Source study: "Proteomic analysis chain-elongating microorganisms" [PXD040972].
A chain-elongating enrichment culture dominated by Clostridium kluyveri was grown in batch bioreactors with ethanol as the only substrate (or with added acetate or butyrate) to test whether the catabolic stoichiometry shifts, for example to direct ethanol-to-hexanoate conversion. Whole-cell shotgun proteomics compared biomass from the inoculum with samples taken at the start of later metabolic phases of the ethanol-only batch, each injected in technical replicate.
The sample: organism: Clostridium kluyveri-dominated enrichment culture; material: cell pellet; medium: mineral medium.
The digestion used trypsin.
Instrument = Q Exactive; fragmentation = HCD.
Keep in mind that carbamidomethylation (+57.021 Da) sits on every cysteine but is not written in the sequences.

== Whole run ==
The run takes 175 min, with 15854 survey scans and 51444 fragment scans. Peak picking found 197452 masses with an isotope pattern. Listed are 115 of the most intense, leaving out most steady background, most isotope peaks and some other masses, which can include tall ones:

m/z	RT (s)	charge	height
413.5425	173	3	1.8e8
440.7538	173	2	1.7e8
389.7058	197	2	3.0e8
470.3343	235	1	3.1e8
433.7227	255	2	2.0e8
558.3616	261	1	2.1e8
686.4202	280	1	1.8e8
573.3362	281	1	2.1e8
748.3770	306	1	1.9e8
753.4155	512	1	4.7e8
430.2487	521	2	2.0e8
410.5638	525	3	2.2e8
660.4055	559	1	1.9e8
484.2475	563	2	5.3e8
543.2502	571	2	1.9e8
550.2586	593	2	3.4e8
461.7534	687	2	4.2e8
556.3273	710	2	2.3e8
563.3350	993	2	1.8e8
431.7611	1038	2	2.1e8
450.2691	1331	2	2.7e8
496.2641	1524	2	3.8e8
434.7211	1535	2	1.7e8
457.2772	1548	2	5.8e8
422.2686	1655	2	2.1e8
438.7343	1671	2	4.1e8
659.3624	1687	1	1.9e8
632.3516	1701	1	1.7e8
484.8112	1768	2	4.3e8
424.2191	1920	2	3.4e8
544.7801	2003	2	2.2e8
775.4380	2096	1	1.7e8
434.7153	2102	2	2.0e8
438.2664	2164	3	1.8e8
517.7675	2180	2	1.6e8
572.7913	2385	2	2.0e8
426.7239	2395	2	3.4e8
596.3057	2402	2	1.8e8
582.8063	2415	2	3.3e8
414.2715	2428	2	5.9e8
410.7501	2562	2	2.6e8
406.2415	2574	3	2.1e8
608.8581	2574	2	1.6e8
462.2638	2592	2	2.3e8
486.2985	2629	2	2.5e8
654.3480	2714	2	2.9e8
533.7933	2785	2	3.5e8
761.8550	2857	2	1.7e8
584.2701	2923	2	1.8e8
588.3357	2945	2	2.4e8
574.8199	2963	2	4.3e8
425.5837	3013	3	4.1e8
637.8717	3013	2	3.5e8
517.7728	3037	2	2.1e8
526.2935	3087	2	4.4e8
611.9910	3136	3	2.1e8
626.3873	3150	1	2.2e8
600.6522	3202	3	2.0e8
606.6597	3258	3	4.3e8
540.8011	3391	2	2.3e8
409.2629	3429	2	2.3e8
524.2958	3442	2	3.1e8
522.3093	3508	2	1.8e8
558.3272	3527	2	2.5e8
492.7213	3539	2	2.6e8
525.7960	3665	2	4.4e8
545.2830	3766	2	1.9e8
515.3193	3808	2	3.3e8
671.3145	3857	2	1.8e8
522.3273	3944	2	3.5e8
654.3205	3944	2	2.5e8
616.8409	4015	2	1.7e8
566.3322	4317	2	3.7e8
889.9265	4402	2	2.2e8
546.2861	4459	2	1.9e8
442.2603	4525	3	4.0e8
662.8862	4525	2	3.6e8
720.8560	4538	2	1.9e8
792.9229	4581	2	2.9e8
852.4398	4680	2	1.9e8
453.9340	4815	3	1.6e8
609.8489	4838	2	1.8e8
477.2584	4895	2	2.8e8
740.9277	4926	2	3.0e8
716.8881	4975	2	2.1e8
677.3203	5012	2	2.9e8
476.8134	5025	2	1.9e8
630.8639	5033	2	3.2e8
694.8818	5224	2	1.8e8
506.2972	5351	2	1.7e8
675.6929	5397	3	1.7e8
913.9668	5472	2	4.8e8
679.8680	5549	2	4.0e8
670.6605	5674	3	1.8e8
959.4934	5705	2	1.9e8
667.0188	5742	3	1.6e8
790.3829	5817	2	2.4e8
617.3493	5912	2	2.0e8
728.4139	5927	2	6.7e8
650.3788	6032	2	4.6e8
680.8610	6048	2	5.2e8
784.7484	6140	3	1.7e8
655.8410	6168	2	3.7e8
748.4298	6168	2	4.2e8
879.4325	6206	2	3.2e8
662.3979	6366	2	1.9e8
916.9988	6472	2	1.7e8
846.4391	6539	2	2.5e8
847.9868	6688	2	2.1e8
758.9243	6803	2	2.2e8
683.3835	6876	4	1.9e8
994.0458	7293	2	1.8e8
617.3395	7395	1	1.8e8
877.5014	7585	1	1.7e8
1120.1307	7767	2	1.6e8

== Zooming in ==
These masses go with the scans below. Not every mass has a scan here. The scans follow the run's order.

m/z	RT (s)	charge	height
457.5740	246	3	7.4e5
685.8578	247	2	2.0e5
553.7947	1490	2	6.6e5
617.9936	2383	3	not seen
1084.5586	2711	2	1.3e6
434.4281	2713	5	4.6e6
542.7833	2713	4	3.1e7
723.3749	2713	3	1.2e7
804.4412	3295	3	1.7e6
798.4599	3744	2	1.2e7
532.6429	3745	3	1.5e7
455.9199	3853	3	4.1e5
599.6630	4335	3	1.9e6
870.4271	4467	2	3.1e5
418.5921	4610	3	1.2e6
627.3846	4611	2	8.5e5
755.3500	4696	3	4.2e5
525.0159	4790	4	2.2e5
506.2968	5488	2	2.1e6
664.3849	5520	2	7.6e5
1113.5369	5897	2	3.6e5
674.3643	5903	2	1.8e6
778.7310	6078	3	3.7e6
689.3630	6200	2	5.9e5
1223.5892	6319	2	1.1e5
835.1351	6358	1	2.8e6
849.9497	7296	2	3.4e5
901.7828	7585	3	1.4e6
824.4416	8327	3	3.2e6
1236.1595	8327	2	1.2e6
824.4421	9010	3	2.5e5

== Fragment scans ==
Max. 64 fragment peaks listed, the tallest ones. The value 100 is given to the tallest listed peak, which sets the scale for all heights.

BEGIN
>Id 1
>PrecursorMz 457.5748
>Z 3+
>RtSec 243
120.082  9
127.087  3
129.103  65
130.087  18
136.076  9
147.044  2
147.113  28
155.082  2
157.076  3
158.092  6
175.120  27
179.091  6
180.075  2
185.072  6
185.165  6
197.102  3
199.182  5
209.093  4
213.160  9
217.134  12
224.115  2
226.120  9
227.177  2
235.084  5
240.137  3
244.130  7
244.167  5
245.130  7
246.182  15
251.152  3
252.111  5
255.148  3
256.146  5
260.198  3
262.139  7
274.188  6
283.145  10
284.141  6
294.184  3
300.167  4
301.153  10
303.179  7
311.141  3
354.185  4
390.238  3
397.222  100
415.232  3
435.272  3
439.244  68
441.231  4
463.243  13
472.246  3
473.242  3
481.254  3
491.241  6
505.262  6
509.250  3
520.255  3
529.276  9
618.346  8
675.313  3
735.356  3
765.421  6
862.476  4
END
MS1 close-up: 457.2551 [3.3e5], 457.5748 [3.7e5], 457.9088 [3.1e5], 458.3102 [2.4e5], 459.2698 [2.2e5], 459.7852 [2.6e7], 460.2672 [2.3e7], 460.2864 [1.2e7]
Call: EKNHPFIDKDK
Match confidence: 99%
What each peak is: immonium F at 120.082; y1-H2O at 129.103; y1-NH3 at 130.087; y1 at 147.113; b2-H2O at 240.137; y2-H2O at 244.130; y2 at 262.139; y3 at 390.238; a4 at 481.254; b8++ at 491.241; y4 at 505.262; b4 at 509.250; y5 at 618.346; b6-H2O at 735.356; y6 at 765.421; y7 at 862.476

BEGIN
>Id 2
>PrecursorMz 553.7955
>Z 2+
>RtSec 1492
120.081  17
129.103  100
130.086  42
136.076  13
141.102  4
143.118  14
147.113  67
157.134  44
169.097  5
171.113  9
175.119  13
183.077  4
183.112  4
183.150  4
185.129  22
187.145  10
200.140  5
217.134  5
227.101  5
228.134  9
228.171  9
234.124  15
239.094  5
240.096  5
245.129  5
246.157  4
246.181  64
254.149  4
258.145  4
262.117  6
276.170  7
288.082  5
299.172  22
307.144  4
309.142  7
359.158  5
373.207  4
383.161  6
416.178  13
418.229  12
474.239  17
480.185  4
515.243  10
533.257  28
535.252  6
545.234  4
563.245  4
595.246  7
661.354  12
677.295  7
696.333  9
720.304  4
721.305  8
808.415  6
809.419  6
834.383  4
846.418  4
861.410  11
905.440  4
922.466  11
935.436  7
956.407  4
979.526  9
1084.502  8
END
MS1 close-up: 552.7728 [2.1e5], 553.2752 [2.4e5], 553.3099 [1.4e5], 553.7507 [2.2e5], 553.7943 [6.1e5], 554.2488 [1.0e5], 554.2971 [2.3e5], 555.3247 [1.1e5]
Call: ALNFKN[Deamidated]GDVK
Match confidence: 99%
What each peak is: immonium F at 120.081; y1-H2O at 129.103; y1-NH3 at 130.086; y1 at 147.113; a2 at 157.134; b2 at 185.129; int(LN-CO) at 200.140; int(LN) at 228.134; y2-H2O at 228.171; int(NF-CO) at 234.124; y2 at 246.181; int(NF) at 262.117; int(FK) at 276.170; int(N[Deamidated]GD) at 288.082; b3 at 299.172; int(KN[Deamidated]GD) at 416.178; y4 at 418.229; y5-H2O at 515.243; y5 at 533.257; y6 at 661.354; y7 at 808.415; b8 at 861.410; y8-NH3 at 905.440; y8 at 922.466

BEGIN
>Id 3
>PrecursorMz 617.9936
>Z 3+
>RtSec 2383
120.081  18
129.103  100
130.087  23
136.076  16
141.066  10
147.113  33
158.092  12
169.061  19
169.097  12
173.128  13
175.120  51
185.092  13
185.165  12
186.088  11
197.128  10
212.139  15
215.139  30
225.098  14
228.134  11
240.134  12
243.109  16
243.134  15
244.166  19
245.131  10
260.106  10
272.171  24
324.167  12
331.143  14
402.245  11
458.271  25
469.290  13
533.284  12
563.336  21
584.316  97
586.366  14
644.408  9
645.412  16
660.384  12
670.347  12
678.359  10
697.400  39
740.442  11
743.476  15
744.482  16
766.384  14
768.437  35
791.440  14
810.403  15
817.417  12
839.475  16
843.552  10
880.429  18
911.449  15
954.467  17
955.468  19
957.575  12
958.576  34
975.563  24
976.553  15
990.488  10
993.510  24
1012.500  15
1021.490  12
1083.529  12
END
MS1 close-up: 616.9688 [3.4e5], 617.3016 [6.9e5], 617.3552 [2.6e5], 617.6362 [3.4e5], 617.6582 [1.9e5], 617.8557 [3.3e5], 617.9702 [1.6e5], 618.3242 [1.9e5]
Call: RVNVDIAATTEENYKK via the M+1 peak
Match confidence: 99%
What each peak is: b2-NH3++ at 120.081; y1-H2O at 129.103; y1-NH3 at 130.087; immonium Y at 136.076; y1 at 147.113; b4 at 469.290; b5 at 584.316; b6 at 697.400; a7 at 740.442; b7 at 768.437; y6 at 810.403; b8 at 839.475; y7 at 911.449; y8 at 1012.500; y9 at 1083.529

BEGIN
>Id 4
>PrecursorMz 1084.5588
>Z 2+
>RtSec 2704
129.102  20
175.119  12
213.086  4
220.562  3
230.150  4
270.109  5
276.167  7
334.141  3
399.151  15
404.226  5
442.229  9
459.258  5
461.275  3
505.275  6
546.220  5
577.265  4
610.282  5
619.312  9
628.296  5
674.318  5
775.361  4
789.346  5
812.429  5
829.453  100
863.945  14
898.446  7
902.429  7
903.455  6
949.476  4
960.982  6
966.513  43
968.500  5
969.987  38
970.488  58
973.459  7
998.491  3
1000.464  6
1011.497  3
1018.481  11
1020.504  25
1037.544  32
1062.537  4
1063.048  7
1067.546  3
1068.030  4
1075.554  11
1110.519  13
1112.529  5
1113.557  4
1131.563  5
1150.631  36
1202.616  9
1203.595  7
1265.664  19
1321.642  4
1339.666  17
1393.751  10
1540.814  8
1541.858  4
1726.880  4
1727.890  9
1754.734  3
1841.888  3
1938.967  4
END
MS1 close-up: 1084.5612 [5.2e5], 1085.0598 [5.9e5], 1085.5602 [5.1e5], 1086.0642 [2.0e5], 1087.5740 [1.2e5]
Call: KTPDGEFKDIAHPINTQTR
Match confidence: 99%
What each peak is: y1 at 175.119; int(PD) at 213.086; b2 at 230.150; int(PDG) at 270.109; y2 at 276.167; int(GEF) at 334.141; int(PDGE) at 399.151; y3 at 404.226; b4 at 442.229; y4 at 505.275; int(PDGEF) at 546.220; b6-H2O at 610.282; y5 at 619.312; b6 at 628.296; int(PDGEFK) at 674.318; b7 at 775.361; y7-NH3 at 812.429; y7 at 829.453; y15++ at 863.945; b8 at 903.455; y8-NH3 at 949.476; y17-H2O++ at 960.982; y8 at 966.513; y17++ at 969.987; y17++ M+1 at 970.488; b9-H2O at 1000.464; y18-H2O++ at 1011.497; b9 at 1018.481; y18++ at 1020.504; y9 at 1037.544; parent-H2O++ at 1075.554; b10-H2O at 1113.557; b10 at 1131.563; y10 at 1150.631; b11 at 1202.616; y11 at 1265.664; b12-H2O at 1321.642; b12 at 1339.666; y12 at 1393.751; y13 at 1540.814; y15 at 1726.880; y15 M+1 at 1727.890; y16 at 1841.888; y17 at 1938.967

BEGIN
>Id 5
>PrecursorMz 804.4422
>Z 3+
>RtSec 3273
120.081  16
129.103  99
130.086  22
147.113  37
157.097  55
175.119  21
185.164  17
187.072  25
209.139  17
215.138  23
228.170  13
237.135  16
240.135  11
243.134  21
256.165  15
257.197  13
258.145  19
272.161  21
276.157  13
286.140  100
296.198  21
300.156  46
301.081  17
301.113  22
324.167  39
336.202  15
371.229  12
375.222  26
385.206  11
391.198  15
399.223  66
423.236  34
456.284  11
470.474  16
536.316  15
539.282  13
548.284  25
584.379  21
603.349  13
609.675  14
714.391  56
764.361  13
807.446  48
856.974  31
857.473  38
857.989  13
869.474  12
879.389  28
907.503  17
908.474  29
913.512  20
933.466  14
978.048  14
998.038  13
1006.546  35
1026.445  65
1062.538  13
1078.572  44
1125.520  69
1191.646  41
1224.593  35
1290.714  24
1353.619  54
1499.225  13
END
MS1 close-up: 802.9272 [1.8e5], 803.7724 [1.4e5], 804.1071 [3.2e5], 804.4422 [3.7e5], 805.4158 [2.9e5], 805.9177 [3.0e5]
Call: unassigned

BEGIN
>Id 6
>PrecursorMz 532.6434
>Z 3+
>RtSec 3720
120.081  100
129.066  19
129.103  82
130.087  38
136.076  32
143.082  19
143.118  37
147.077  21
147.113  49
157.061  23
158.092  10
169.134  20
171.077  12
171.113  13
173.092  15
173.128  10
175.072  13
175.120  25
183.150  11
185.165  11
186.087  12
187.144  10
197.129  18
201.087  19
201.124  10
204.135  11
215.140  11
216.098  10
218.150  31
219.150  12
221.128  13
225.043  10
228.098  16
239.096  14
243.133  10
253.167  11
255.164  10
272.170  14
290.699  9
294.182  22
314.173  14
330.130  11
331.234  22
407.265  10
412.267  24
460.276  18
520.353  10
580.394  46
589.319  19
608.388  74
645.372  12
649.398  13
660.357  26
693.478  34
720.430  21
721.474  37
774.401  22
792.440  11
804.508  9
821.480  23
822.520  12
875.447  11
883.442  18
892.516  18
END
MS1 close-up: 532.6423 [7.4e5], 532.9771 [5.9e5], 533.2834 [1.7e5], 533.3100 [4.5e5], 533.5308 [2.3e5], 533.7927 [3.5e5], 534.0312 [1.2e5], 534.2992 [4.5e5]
Call: AAIRPVLTNAEELAK
Match confidence: 99%
What each peak is: y1-H2O at 129.103; y1-NH3 at 130.087; b2 at 143.082; y1 at 147.113; y2-NH3 at 201.124; y2 at 218.150; b5++ at 255.164; int(ELA) at 314.173; int(AEE) at 330.130; y3 at 331.234; b4 at 412.267; y4 at 460.276; a6 at 580.394; y5 at 589.319; b6 at 608.388; y6 at 660.357; a7 at 693.478; b7 at 721.474; y7 at 774.401; b8-H2O at 804.508; b8 at 822.520; y8 at 875.447

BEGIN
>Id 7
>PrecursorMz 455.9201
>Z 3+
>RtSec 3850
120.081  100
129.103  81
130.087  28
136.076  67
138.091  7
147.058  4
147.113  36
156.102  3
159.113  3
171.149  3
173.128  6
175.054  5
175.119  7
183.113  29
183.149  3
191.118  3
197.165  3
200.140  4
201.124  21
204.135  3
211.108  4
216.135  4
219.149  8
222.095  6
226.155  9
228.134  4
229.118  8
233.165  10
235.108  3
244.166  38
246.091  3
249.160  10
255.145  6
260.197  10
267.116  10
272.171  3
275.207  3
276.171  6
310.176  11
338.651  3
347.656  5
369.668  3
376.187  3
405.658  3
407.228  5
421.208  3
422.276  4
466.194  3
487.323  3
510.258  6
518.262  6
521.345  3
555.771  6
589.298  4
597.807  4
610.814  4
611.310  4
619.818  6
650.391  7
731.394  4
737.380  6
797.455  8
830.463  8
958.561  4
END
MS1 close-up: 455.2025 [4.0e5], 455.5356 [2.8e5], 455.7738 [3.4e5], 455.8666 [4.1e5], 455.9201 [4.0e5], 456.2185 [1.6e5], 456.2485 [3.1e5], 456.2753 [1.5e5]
Call: MYIKVEDNIIK
Match confidence: 90%
What each peak is: y1-H2O at 129.103; y1-NH3 at 130.087; immonium Y at 136.076; y1 at 147.113; y4++ at 244.166; y2 at 260.197; a2 at 267.116; y4 at 487.323; y6 at 731.394; y7 at 830.463; y8 at 958.561

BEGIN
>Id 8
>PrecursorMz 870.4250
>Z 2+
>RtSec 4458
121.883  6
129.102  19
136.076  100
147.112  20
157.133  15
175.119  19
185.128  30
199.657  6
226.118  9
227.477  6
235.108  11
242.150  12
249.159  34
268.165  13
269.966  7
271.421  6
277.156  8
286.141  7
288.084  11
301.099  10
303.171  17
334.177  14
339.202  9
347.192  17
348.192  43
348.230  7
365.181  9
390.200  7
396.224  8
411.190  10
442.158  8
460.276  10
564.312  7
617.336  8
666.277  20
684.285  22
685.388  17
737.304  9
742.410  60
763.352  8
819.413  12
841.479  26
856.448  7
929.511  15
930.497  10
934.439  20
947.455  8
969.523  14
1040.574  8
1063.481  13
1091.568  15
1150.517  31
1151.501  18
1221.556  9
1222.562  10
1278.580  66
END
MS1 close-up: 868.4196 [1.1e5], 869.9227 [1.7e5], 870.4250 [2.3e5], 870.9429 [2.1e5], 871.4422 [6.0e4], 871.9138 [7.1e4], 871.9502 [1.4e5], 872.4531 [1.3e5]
Call: IAYIGASEDMANASAVR via the M+1 peak
Match confidence: 99%
What each peak is: immonium Y at 136.076; a2 at 157.133; y1 at 175.119; b2 at 185.128; int(IGA) at 242.150; int(YIG) at 334.177; b3 at 348.192; y6 at 617.336; y8 at 819.413; y9 at 934.439; y10 at 1063.481; y11 at 1150.517; y12 at 1221.556; y12 M+1 at 1222.562; y13 at 1278.580

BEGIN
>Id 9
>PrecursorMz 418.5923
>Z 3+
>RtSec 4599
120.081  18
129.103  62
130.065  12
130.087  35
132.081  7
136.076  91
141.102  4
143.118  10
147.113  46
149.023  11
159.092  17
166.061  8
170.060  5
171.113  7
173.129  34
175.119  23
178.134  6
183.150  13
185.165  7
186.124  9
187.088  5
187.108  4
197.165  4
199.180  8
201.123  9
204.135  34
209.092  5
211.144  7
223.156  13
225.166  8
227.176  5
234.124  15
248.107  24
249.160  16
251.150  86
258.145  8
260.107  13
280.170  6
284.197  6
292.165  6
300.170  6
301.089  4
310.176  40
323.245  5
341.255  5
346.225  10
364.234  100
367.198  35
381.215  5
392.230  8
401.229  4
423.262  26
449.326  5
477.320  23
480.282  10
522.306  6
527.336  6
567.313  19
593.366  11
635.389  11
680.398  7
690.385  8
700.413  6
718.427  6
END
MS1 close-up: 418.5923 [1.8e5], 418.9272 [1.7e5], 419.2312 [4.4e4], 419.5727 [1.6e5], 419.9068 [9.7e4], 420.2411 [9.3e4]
Call: LHIIPSGILYK
Match confidence: 99%
What each peak is: y1-H2O at 129.103; y1-NH3 at 130.087; immonium Y at 136.076; int(GI-CO) at 143.118; y1 at 147.113; int(GI) at 171.113; int(IP-CO) at 183.150; int(II-CO) at 199.180; int(IP) at 211.144; a2 at 223.156; int(II) at 227.176; b2 at 251.150; int(SGI) at 258.145; int(GIL) at 284.197; y2-H2O at 292.165; y2 at 310.176; b3-H2O at 346.225; b3 at 364.234; y3 at 423.262; a4 at 449.326; b4 at 477.320; y5 at 593.366; y6 at 680.398; b7-H2O at 700.413; b7 at 718.427

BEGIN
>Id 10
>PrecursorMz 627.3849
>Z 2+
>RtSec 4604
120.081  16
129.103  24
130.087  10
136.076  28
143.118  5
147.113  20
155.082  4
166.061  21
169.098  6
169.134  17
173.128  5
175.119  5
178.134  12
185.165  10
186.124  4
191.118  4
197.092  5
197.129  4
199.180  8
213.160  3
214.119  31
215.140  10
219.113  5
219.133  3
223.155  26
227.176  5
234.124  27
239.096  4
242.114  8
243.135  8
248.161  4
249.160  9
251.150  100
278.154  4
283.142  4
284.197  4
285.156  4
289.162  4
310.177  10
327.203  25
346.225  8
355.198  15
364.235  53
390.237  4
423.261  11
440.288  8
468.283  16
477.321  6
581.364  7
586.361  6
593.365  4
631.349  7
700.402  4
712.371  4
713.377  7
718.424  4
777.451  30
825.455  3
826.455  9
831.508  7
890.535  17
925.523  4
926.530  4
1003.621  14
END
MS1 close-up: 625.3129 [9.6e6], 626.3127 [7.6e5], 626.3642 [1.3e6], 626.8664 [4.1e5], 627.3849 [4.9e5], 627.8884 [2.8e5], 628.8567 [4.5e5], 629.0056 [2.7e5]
Same neutral mass as scan 9, at another charge and at about the same time. Recurring here: scan 9's b2, b3, b4, b7, y1, y2, y3 and y5.
Call: LHIIPSGILYK
Match confidence: 99%
What each peak is: y1-H2O at 129.103; y1-NH3 at 130.087; immonium Y at 136.076; y1 at 147.113; int(II-CO) at 199.180; a2 at 223.155; int(II) at 227.176; int(PSG) at 242.114; b2 at 251.150; int(GIL) at 284.197; y2 at 310.177; b3-H2O at 346.225; int(IPSG) at 355.198; b3 at 364.235; int(ILY) at 390.237; y3 at 423.261; int(PSGIL) at 468.283; b4 at 477.321; y5 at 593.365; int(PSGILY) at 631.349; b7 at 718.424; y7 at 777.451; b8 at 831.508; y8 at 890.535; y9 at 1003.621

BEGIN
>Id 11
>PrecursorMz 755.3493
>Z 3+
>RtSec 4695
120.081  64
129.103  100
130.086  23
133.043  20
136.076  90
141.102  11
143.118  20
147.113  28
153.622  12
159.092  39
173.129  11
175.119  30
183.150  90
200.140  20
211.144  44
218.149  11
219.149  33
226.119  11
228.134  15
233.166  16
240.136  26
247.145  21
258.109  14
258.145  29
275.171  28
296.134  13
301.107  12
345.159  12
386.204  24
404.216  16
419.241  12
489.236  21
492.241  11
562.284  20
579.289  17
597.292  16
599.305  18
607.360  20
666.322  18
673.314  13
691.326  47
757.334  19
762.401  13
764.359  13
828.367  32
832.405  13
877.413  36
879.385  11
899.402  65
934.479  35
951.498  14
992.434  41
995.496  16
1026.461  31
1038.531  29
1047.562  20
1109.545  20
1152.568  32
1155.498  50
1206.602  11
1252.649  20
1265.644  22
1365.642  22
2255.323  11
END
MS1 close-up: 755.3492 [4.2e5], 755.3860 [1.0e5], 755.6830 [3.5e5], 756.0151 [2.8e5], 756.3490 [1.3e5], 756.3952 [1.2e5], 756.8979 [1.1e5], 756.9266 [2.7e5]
Call: SAHTSLCAAPIYDWGTEEQK
Match confidence: 99%
What each peak is: y1-H2O at 129.103; y1-NH3 at 130.086; immonium C(cam) at 133.043; immonium Y at 136.076; y1 at 147.113; immonium W at 159.092; int(AAP) at 240.136; y2-NH3 at 258.145; y2 at 275.171; b3 at 296.134; int(LCA) at 345.159; y3-H2O at 386.204; y3 at 404.216; int(PIYD) at 489.236; b6-H2O at 579.289; b6 at 597.292; y6-H2O at 673.314; y6 at 691.326; b7 at 757.334; b8 at 828.367; y7 at 877.413; b9 at 899.402; y8 at 992.434; b11 at 1109.545; y9 at 1155.498; y11 at 1365.642

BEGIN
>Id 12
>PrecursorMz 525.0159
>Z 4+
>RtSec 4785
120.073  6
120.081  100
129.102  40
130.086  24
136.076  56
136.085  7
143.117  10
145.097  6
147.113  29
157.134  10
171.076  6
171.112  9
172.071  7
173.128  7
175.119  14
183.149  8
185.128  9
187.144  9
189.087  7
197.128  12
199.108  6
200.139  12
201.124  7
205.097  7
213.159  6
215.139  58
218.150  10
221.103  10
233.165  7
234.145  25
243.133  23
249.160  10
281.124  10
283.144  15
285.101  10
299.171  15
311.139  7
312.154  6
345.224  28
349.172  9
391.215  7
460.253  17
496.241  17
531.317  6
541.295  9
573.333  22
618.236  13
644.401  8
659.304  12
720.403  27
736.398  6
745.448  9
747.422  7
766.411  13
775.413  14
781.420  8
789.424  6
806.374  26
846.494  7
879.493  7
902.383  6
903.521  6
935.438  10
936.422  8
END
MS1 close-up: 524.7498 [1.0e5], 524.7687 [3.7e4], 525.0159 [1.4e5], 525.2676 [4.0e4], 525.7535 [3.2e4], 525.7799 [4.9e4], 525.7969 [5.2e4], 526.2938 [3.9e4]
Call: M[Oxidation]HFGELGNLGYLRPNYAK via the M+1 peak
Match confidence: 90%
What each peak is: immonium F at 120.081; y1-H2O at 129.102; y1-NH3 at 130.086; immonium Y at 136.076; y1 at 147.113; y2-H2O at 200.139; y2-NH3 at 201.124; y2 at 218.150; b2-CH4SO at 221.103; b2 at 285.101; y9++ at 541.295; b5 at 618.236; b8 at 902.383

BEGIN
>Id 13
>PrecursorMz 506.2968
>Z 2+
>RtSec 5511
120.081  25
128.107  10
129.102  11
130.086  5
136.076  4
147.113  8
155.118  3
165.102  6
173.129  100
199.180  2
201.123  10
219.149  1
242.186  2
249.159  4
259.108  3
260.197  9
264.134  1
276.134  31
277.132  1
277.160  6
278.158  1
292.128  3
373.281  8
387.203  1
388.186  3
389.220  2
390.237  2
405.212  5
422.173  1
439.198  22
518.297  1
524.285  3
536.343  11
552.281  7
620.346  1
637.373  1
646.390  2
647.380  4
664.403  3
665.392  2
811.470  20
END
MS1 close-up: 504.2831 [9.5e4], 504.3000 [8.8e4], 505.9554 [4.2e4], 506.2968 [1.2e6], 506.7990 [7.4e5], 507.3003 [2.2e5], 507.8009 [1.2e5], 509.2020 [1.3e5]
Call: TVFQYLLK
Match confidence: 99%
What each peak is: immonium F at 120.081; y1-H2O at 129.102; y1-NH3 at 130.086; immonium Y at 136.076; y1 at 147.113; a2 at 173.129; b2 at 201.123; y2-H2O at 242.186; y2 at 260.197; int(QY-CO) at 264.134; int(FQ) at 276.134; int(QY) at 292.128; y3 at 373.281; int(YLL) at 390.237; int(QYL) at 405.212; int(FQY) at 439.198; int(QYLL) at 518.297; y4 at 536.343; int(FQYL) at 552.281; y5-NH3 at 647.380; y5 at 664.403; y6 at 811.470

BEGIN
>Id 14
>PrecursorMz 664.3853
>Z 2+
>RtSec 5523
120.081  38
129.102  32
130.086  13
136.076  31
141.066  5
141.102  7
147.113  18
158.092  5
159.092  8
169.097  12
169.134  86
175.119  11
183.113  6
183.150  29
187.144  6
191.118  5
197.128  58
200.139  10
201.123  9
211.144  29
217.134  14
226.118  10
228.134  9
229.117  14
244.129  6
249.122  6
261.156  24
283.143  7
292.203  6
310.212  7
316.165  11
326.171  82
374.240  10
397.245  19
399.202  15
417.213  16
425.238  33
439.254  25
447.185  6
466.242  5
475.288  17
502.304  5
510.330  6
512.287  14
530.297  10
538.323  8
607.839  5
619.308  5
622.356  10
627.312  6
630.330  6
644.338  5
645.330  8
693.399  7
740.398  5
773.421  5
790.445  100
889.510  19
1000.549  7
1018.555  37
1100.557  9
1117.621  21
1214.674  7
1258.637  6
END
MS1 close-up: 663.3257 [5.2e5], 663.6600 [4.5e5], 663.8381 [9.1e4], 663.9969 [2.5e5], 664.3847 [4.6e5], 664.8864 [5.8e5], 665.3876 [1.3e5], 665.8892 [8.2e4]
Call: IPVEVPAFTLNK
Match confidence: 99%
What each peak is: immonium F at 120.081; y1-H2O at 129.102; y1-NH3 at 130.086; int(PA-CO) at 141.102; y1 at 147.113; int(PA) at 169.097; int(PV-CO) at 169.134; a2 at 183.150; int(PV) at 197.128; int(LN-CO) at 200.139; int(VE-CO) at 201.123; b2 at 211.144; int(LN) at 228.134; int(VE) at 229.117; y2-NH3 at 244.129; int(FT) at 249.122; y2 at 261.156; b3-H2O at 292.203; b3 at 310.212; int(PAF) at 316.165; int(PVE) at 326.171; y3 at 374.240; int(PAFT) at 417.213; int(PVEV) at 425.238; b4 at 439.254; y4 at 475.288; a5 at 510.330; int(PAFTL) at 530.297; b5 at 538.323; y11++ at 607.839; y5 at 622.356; int(PAFTLN) at 644.338; y6 at 693.399; y7-NH3 at 773.421; y7 at 790.445; y8 at 889.510; y9-H2O at 1000.549; y9 at 1018.555; y10 at 1117.621; y11 at 1214.674

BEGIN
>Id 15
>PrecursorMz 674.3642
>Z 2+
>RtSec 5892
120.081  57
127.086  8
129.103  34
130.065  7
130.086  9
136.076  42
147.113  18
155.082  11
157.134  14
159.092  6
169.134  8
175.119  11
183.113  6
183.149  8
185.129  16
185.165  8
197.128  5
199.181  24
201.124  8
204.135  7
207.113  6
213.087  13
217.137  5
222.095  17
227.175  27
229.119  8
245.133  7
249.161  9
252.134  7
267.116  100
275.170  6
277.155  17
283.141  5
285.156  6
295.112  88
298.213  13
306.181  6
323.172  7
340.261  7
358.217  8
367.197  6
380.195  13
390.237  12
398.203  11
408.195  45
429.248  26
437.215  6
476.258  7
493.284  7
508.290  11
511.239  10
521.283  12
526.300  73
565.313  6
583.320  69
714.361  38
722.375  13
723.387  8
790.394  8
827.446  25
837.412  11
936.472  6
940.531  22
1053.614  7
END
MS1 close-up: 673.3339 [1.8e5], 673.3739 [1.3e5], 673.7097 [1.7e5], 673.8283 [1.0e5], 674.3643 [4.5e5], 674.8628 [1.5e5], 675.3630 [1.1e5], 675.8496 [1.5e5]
Call: M[Oxidation]FILLMGPPGAGK
Match confidence: 99%
What each peak is: immonium F at 120.081; int(GP-CO) at 127.086; y1-H2O at 129.103; y1-NH3 at 130.086; y1 at 147.113; int(GP) at 155.082; int(IL-CO) at 199.181; y2 at 204.135; int(LM-CO) at 217.137; int(IL) at 227.175; int(LM) at 245.133; int(GPP) at 252.134; a2 at 267.116; y3 at 275.170; int(PGAG) at 283.141; b2 at 295.112; int(PPGA) at 323.172; int(ILL) at 340.261; int(LLM) at 358.217; int(PPGAG) at 380.195; b3 at 408.195; y5 at 429.248; a4 at 493.284; b4 at 521.283; y6 at 526.300; y7 at 583.320; y8 at 714.361; y9 at 827.446; y10 at 940.531; y11 at 1053.614

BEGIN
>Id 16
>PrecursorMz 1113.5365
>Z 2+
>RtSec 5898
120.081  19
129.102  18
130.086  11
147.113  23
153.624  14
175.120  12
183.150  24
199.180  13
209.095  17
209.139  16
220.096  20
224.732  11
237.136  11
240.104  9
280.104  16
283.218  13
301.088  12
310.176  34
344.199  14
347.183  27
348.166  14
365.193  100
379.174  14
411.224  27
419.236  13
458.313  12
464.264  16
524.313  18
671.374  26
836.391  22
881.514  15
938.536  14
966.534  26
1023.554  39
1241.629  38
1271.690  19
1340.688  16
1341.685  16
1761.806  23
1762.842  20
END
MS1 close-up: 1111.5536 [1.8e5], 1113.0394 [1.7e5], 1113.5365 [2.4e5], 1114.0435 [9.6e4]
Call: INHVDFCDANTGPIFLTYK via the M+1 peak
Match confidence: 98%
What each peak is: immonium F at 120.081; y1-H2O at 129.102; y1-NH3 at 130.086; y1 at 147.113; int(HV-CO) at 209.139; int(HV) at 237.136; y2 at 310.176; b3-H2O at 347.183; b3-NH3 at 348.166; b3 at 365.193; y3 at 411.224; b4 at 464.264; y4 at 524.313; y5 at 671.374; y7 at 881.514; y8 at 938.536; y15 at 1761.806

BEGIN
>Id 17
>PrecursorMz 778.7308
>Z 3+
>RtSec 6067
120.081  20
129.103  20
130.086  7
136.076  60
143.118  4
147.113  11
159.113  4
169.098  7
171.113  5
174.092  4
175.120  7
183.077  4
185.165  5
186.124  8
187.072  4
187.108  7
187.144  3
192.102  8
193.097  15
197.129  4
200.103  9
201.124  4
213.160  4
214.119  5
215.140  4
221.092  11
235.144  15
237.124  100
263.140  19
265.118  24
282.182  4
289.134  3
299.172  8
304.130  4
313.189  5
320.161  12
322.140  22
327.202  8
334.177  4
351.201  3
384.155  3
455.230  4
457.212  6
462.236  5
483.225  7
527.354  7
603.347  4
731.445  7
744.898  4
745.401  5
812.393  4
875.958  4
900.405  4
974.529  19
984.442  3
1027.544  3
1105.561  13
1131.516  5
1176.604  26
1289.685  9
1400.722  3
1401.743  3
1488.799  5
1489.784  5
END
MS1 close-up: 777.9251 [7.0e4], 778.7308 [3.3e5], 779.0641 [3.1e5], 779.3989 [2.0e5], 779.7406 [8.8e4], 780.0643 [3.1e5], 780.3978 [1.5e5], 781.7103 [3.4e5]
Call: TYGYVYVAQIAMGADKNQTLK
Match confidence: 99%
What each peak is: y1-H2O at 129.103; y1-NH3 at 130.086; immonium Y at 136.076; int(VA-CO) at 143.118; y1 at 147.113; int(VA) at 171.113; int(AD) at 187.072; int(TL-CO) at 187.144; int(YG-CO) at 193.097; int(TL-H2O) at 197.129; int(AQ) at 200.103; int(TL) at 215.140; int(YG) at 221.092; int(YV-CO) at 235.144; a2 at 237.124; int(YV) at 263.140; b2 at 265.118; int(VAQ) at 299.172; b3-H2O at 304.130; int(AQI) at 313.189; int(GYV) at 320.161; b3 at 322.140; int(YVA) at 334.177; int(YGY) at 384.155; int(YVAQ) at 462.236; int(YGYV) at 483.225; y5 at 603.347; y6 at 731.445; y14++ at 744.898; y14++ M+1 at 745.401; y16++ at 875.958; y9 at 974.529; y10 at 1105.561; y11 at 1176.604; y12 at 1289.685; y13-NH3 at 1400.722; y14 at 1488.799

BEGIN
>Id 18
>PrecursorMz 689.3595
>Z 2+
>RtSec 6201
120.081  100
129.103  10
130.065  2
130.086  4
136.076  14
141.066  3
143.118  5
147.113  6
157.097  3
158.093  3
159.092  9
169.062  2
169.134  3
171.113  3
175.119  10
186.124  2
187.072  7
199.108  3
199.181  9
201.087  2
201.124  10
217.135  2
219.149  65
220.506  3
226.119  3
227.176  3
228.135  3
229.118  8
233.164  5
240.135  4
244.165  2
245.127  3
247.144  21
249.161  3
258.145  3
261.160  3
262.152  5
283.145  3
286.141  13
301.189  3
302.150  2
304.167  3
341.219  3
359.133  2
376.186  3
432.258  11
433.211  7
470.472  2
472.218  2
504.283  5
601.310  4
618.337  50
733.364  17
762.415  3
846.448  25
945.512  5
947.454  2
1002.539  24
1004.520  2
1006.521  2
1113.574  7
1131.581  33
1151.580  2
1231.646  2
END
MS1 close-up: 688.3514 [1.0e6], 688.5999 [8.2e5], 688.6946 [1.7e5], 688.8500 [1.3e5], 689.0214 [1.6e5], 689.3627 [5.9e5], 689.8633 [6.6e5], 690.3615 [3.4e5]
Call: FVEGVIDWGLSR
Match confidence: 99%
What each peak is: immonium F at 120.081; int(GV-CO) at 129.103; int(GL-CO) at 143.118; int(GV) at 157.097; y1-NH3 at 158.093; immonium W at 159.092; int(EG-H2O) at 169.062; int(GL) at 171.113; y1 at 175.119; int(EG) at 187.072; int(LS) at 201.124; a2 at 219.149; int(VE) at 229.118; int(GLS-H2O) at 240.135; y2-NH3 at 245.127; b2 at 247.144; int(GLS) at 258.145; y2 at 262.152; int(VEG) at 286.141; int(DWG) at 359.133; b3 at 376.186; y4 at 432.258; b4 at 433.211; int(IDWG) at 472.218; y5-NH3 at 601.310; y5 at 618.337; y6 at 733.364; y7 at 846.448; y8 at 945.512; y9 at 1002.539; y10-H2O at 1113.574; y10 at 1131.581

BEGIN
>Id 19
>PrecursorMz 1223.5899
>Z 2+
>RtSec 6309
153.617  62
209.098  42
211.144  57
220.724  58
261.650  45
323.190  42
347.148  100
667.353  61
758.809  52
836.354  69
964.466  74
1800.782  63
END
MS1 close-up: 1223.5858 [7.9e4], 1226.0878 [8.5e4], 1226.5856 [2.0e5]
Call: LPVSTFVGMEDGTFPQGTAAYEK via the M+1 peak
Match confidence: 60%
What each peak is: b2 at 211.144; y9 at 964.466; y17 at 1800.782

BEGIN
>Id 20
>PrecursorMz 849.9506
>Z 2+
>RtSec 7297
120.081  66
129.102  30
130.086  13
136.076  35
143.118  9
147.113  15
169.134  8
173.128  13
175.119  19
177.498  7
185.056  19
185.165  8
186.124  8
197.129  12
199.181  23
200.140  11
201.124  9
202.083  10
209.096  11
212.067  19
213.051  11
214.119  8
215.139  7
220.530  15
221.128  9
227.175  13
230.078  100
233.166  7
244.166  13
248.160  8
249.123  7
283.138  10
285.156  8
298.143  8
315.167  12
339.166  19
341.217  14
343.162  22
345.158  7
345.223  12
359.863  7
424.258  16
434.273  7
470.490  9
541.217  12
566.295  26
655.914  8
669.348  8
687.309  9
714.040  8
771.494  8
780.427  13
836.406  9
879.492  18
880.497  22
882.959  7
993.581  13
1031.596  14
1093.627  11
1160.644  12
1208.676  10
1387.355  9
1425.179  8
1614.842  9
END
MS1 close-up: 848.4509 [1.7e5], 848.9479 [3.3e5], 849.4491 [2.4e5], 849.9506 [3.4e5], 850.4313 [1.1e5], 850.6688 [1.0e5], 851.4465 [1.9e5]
Call: DNIFNTIVTIGNFTK via the M+2 peak
Match confidence: 99%
What each peak is: immonium F at 120.081; y1-H2O at 129.102; y1-NH3 at 130.086; y1 at 147.113; a2 at 202.083; b2-H2O at 212.067; b2-NH3 at 213.051; b2 at 230.078; y2 at 248.160; int(IGN) at 285.156; a3 at 315.167; b3 at 343.162; y5 at 566.295; b6-H2O at 687.309; y7 at 780.427; y8 at 879.492; y8 M+1 at 880.497; y10 at 1093.627

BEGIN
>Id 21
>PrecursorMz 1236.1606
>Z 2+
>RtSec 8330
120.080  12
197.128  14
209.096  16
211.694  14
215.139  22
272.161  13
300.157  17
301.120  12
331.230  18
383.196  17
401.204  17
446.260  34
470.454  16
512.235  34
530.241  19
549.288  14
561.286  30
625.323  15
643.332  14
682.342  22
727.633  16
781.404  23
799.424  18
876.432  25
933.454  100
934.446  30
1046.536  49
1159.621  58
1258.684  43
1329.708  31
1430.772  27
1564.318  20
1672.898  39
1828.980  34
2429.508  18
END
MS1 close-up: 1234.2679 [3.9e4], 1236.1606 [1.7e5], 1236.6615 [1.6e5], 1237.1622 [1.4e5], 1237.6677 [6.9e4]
Call: ELADTLGVELTAVLLGSEVDDLAK
Match confidence: 99%
What each peak is: a2 at 215.139; int(TLG) at 272.161; int(LAD) at 300.157; y3 at 331.230; int(LADT) at 401.204; y4 at 446.260; b5-H2O at 512.235; b5 at 530.241; y5 at 561.286; b6-H2O at 625.323; b6 at 643.332; b7-H2O at 682.342; b8-H2O at 781.404; b8 at 799.424; y8 at 876.432; y9 at 933.454; y10 at 1046.536; y11 at 1159.621; y12 at 1258.684; y13 at 1329.708; y14 at 1430.772; y16 at 1672.898; y18 at 1828.980

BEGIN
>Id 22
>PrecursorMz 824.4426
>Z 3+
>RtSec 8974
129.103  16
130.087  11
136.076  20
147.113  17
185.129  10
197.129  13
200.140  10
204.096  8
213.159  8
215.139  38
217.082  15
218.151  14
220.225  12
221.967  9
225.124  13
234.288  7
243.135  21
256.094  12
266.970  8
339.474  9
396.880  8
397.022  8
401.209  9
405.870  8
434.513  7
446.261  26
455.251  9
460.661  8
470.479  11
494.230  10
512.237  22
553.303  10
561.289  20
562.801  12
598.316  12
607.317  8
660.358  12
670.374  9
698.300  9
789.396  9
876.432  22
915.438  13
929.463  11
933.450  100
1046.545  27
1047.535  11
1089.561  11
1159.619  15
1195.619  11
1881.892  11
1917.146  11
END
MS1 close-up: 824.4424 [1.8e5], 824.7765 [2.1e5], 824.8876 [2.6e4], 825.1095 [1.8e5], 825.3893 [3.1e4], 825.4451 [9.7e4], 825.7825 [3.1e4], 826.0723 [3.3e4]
Same neutral mass as scan 21, at another charge, but 11 min later. Recurring here: scan 21's y4, y5, y8, y9, y10 and y11.
Call: ELADTLGVELTAVLLGSEVDDLAK
Match confidence: 90%
What each peak is: y1-H2O at 129.103; y1-NH3 at 130.087; y1 at 147.113; int(LA) at 185.129; y2-H2O at 200.140; int(VL) at 213.159; a2 at 215.139; int(DT) at 217.082; y2 at 218.151; b2-H2O at 225.124; b2 at 243.135; y4 at 446.261; b5-H2O at 512.237; y5 at 561.289; y6 at 660.358; y7 at 789.396; y8 at 876.432; y9-H2O at 915.438; y9 at 933.450; y10 at 1046.545; y11 at 1159.619; b12-H2O at 1195.619

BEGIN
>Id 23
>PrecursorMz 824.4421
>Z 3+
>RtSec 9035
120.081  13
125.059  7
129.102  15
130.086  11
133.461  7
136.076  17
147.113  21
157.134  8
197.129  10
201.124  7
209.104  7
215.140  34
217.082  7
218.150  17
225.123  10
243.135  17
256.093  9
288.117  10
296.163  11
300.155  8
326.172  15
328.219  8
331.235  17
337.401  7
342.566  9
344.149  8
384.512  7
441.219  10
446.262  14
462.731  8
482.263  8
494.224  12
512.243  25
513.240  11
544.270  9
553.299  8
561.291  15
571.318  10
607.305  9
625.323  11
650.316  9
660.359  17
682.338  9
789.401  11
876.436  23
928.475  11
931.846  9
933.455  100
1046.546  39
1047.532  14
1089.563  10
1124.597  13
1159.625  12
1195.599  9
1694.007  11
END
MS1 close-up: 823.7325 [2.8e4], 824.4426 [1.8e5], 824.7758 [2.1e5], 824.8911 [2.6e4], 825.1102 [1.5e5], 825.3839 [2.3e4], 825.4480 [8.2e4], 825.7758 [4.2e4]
The same precursor as scan 22. Shared peaks include scan 22's y4, y5, y6, y7, y8, y9, y10 and y11.
Call: ELADTLGVELTAVLLGSEVDDLAK
Match confidence: 99%
What each peak is: y1-H2O at 129.102; y1-NH3 at 130.086; y1 at 147.113; y2-NH3 at 201.124; a2 at 215.140; int(DT) at 217.082; y2 at 218.150; b2-H2O at 225.123; b2 at 243.135; b3-H2O at 296.163; int(LAD) at 300.155; y3 at 331.235; int(EVD) at 344.149; y4 at 446.262; y5 at 561.291; b6-H2O at 625.323; y6 at 660.359; b7-H2O at 682.338; y7 at 789.401; y8 at 876.436; y9 at 933.455; y10 at 1046.546; b11-H2O at 1124.597; y11 at 1159.625

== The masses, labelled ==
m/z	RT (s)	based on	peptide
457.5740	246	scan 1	EKNHPFIDKDK
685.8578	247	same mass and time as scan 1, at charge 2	EKNHPFIDKDK
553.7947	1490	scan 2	ALNFKN[Deamidated]GDVK
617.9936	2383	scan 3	RVNVDIAATTEENYKK via the M+1 peak
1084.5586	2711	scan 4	KTPDGEFKDIAHPINTQTR
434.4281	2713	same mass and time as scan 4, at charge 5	KTPDGEFKDIAHPINTQTR
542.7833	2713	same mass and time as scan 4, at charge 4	KTPDGEFKDIAHPINTQTR
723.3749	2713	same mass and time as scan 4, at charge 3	KTPDGEFKDIAHPINTQTR
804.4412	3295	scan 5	unlabelled
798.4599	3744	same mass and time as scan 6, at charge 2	AAIRPVLTNAEELAK
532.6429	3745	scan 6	AAIRPVLTNAEELAK
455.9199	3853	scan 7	MYIKVEDNIIK
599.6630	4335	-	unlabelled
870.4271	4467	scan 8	IAYIGASEDMANASAVR via the M+1 peak
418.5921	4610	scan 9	LHIIPSGILYK
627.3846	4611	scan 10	LHIIPSGILYK
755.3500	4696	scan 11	SAHTSLCAAPIYDWGTEEQK
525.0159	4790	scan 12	M[Oxidation]HFGELGNLGYLRPNYAK via the M+1 peak
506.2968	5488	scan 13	TVFQYLLK
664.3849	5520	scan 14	IPVEVPAFTLNK
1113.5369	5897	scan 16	INHVDFCDANTGPIFLTYK via the M+1 peak
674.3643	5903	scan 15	M[Oxidation]FILLMGPPGAGK
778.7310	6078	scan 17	TYGYVYVAQIAMGADKNQTLK
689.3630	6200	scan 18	FVEGVIDWGLSR
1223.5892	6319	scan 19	LPVSTFVGMEDGTFPQGTAAYEK via the M+1 peak (uncertain)
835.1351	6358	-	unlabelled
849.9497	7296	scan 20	DNIFNTIVTIGNFTK via the M+2 peak
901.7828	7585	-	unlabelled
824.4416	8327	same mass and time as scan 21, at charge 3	ELADTLGVELTAVLLGSEVDDLAK
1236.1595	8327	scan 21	ELADTLGVELTAVLLGSEVDDLAK
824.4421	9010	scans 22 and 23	ELADTLGVELTAVLLGSEVDDLAK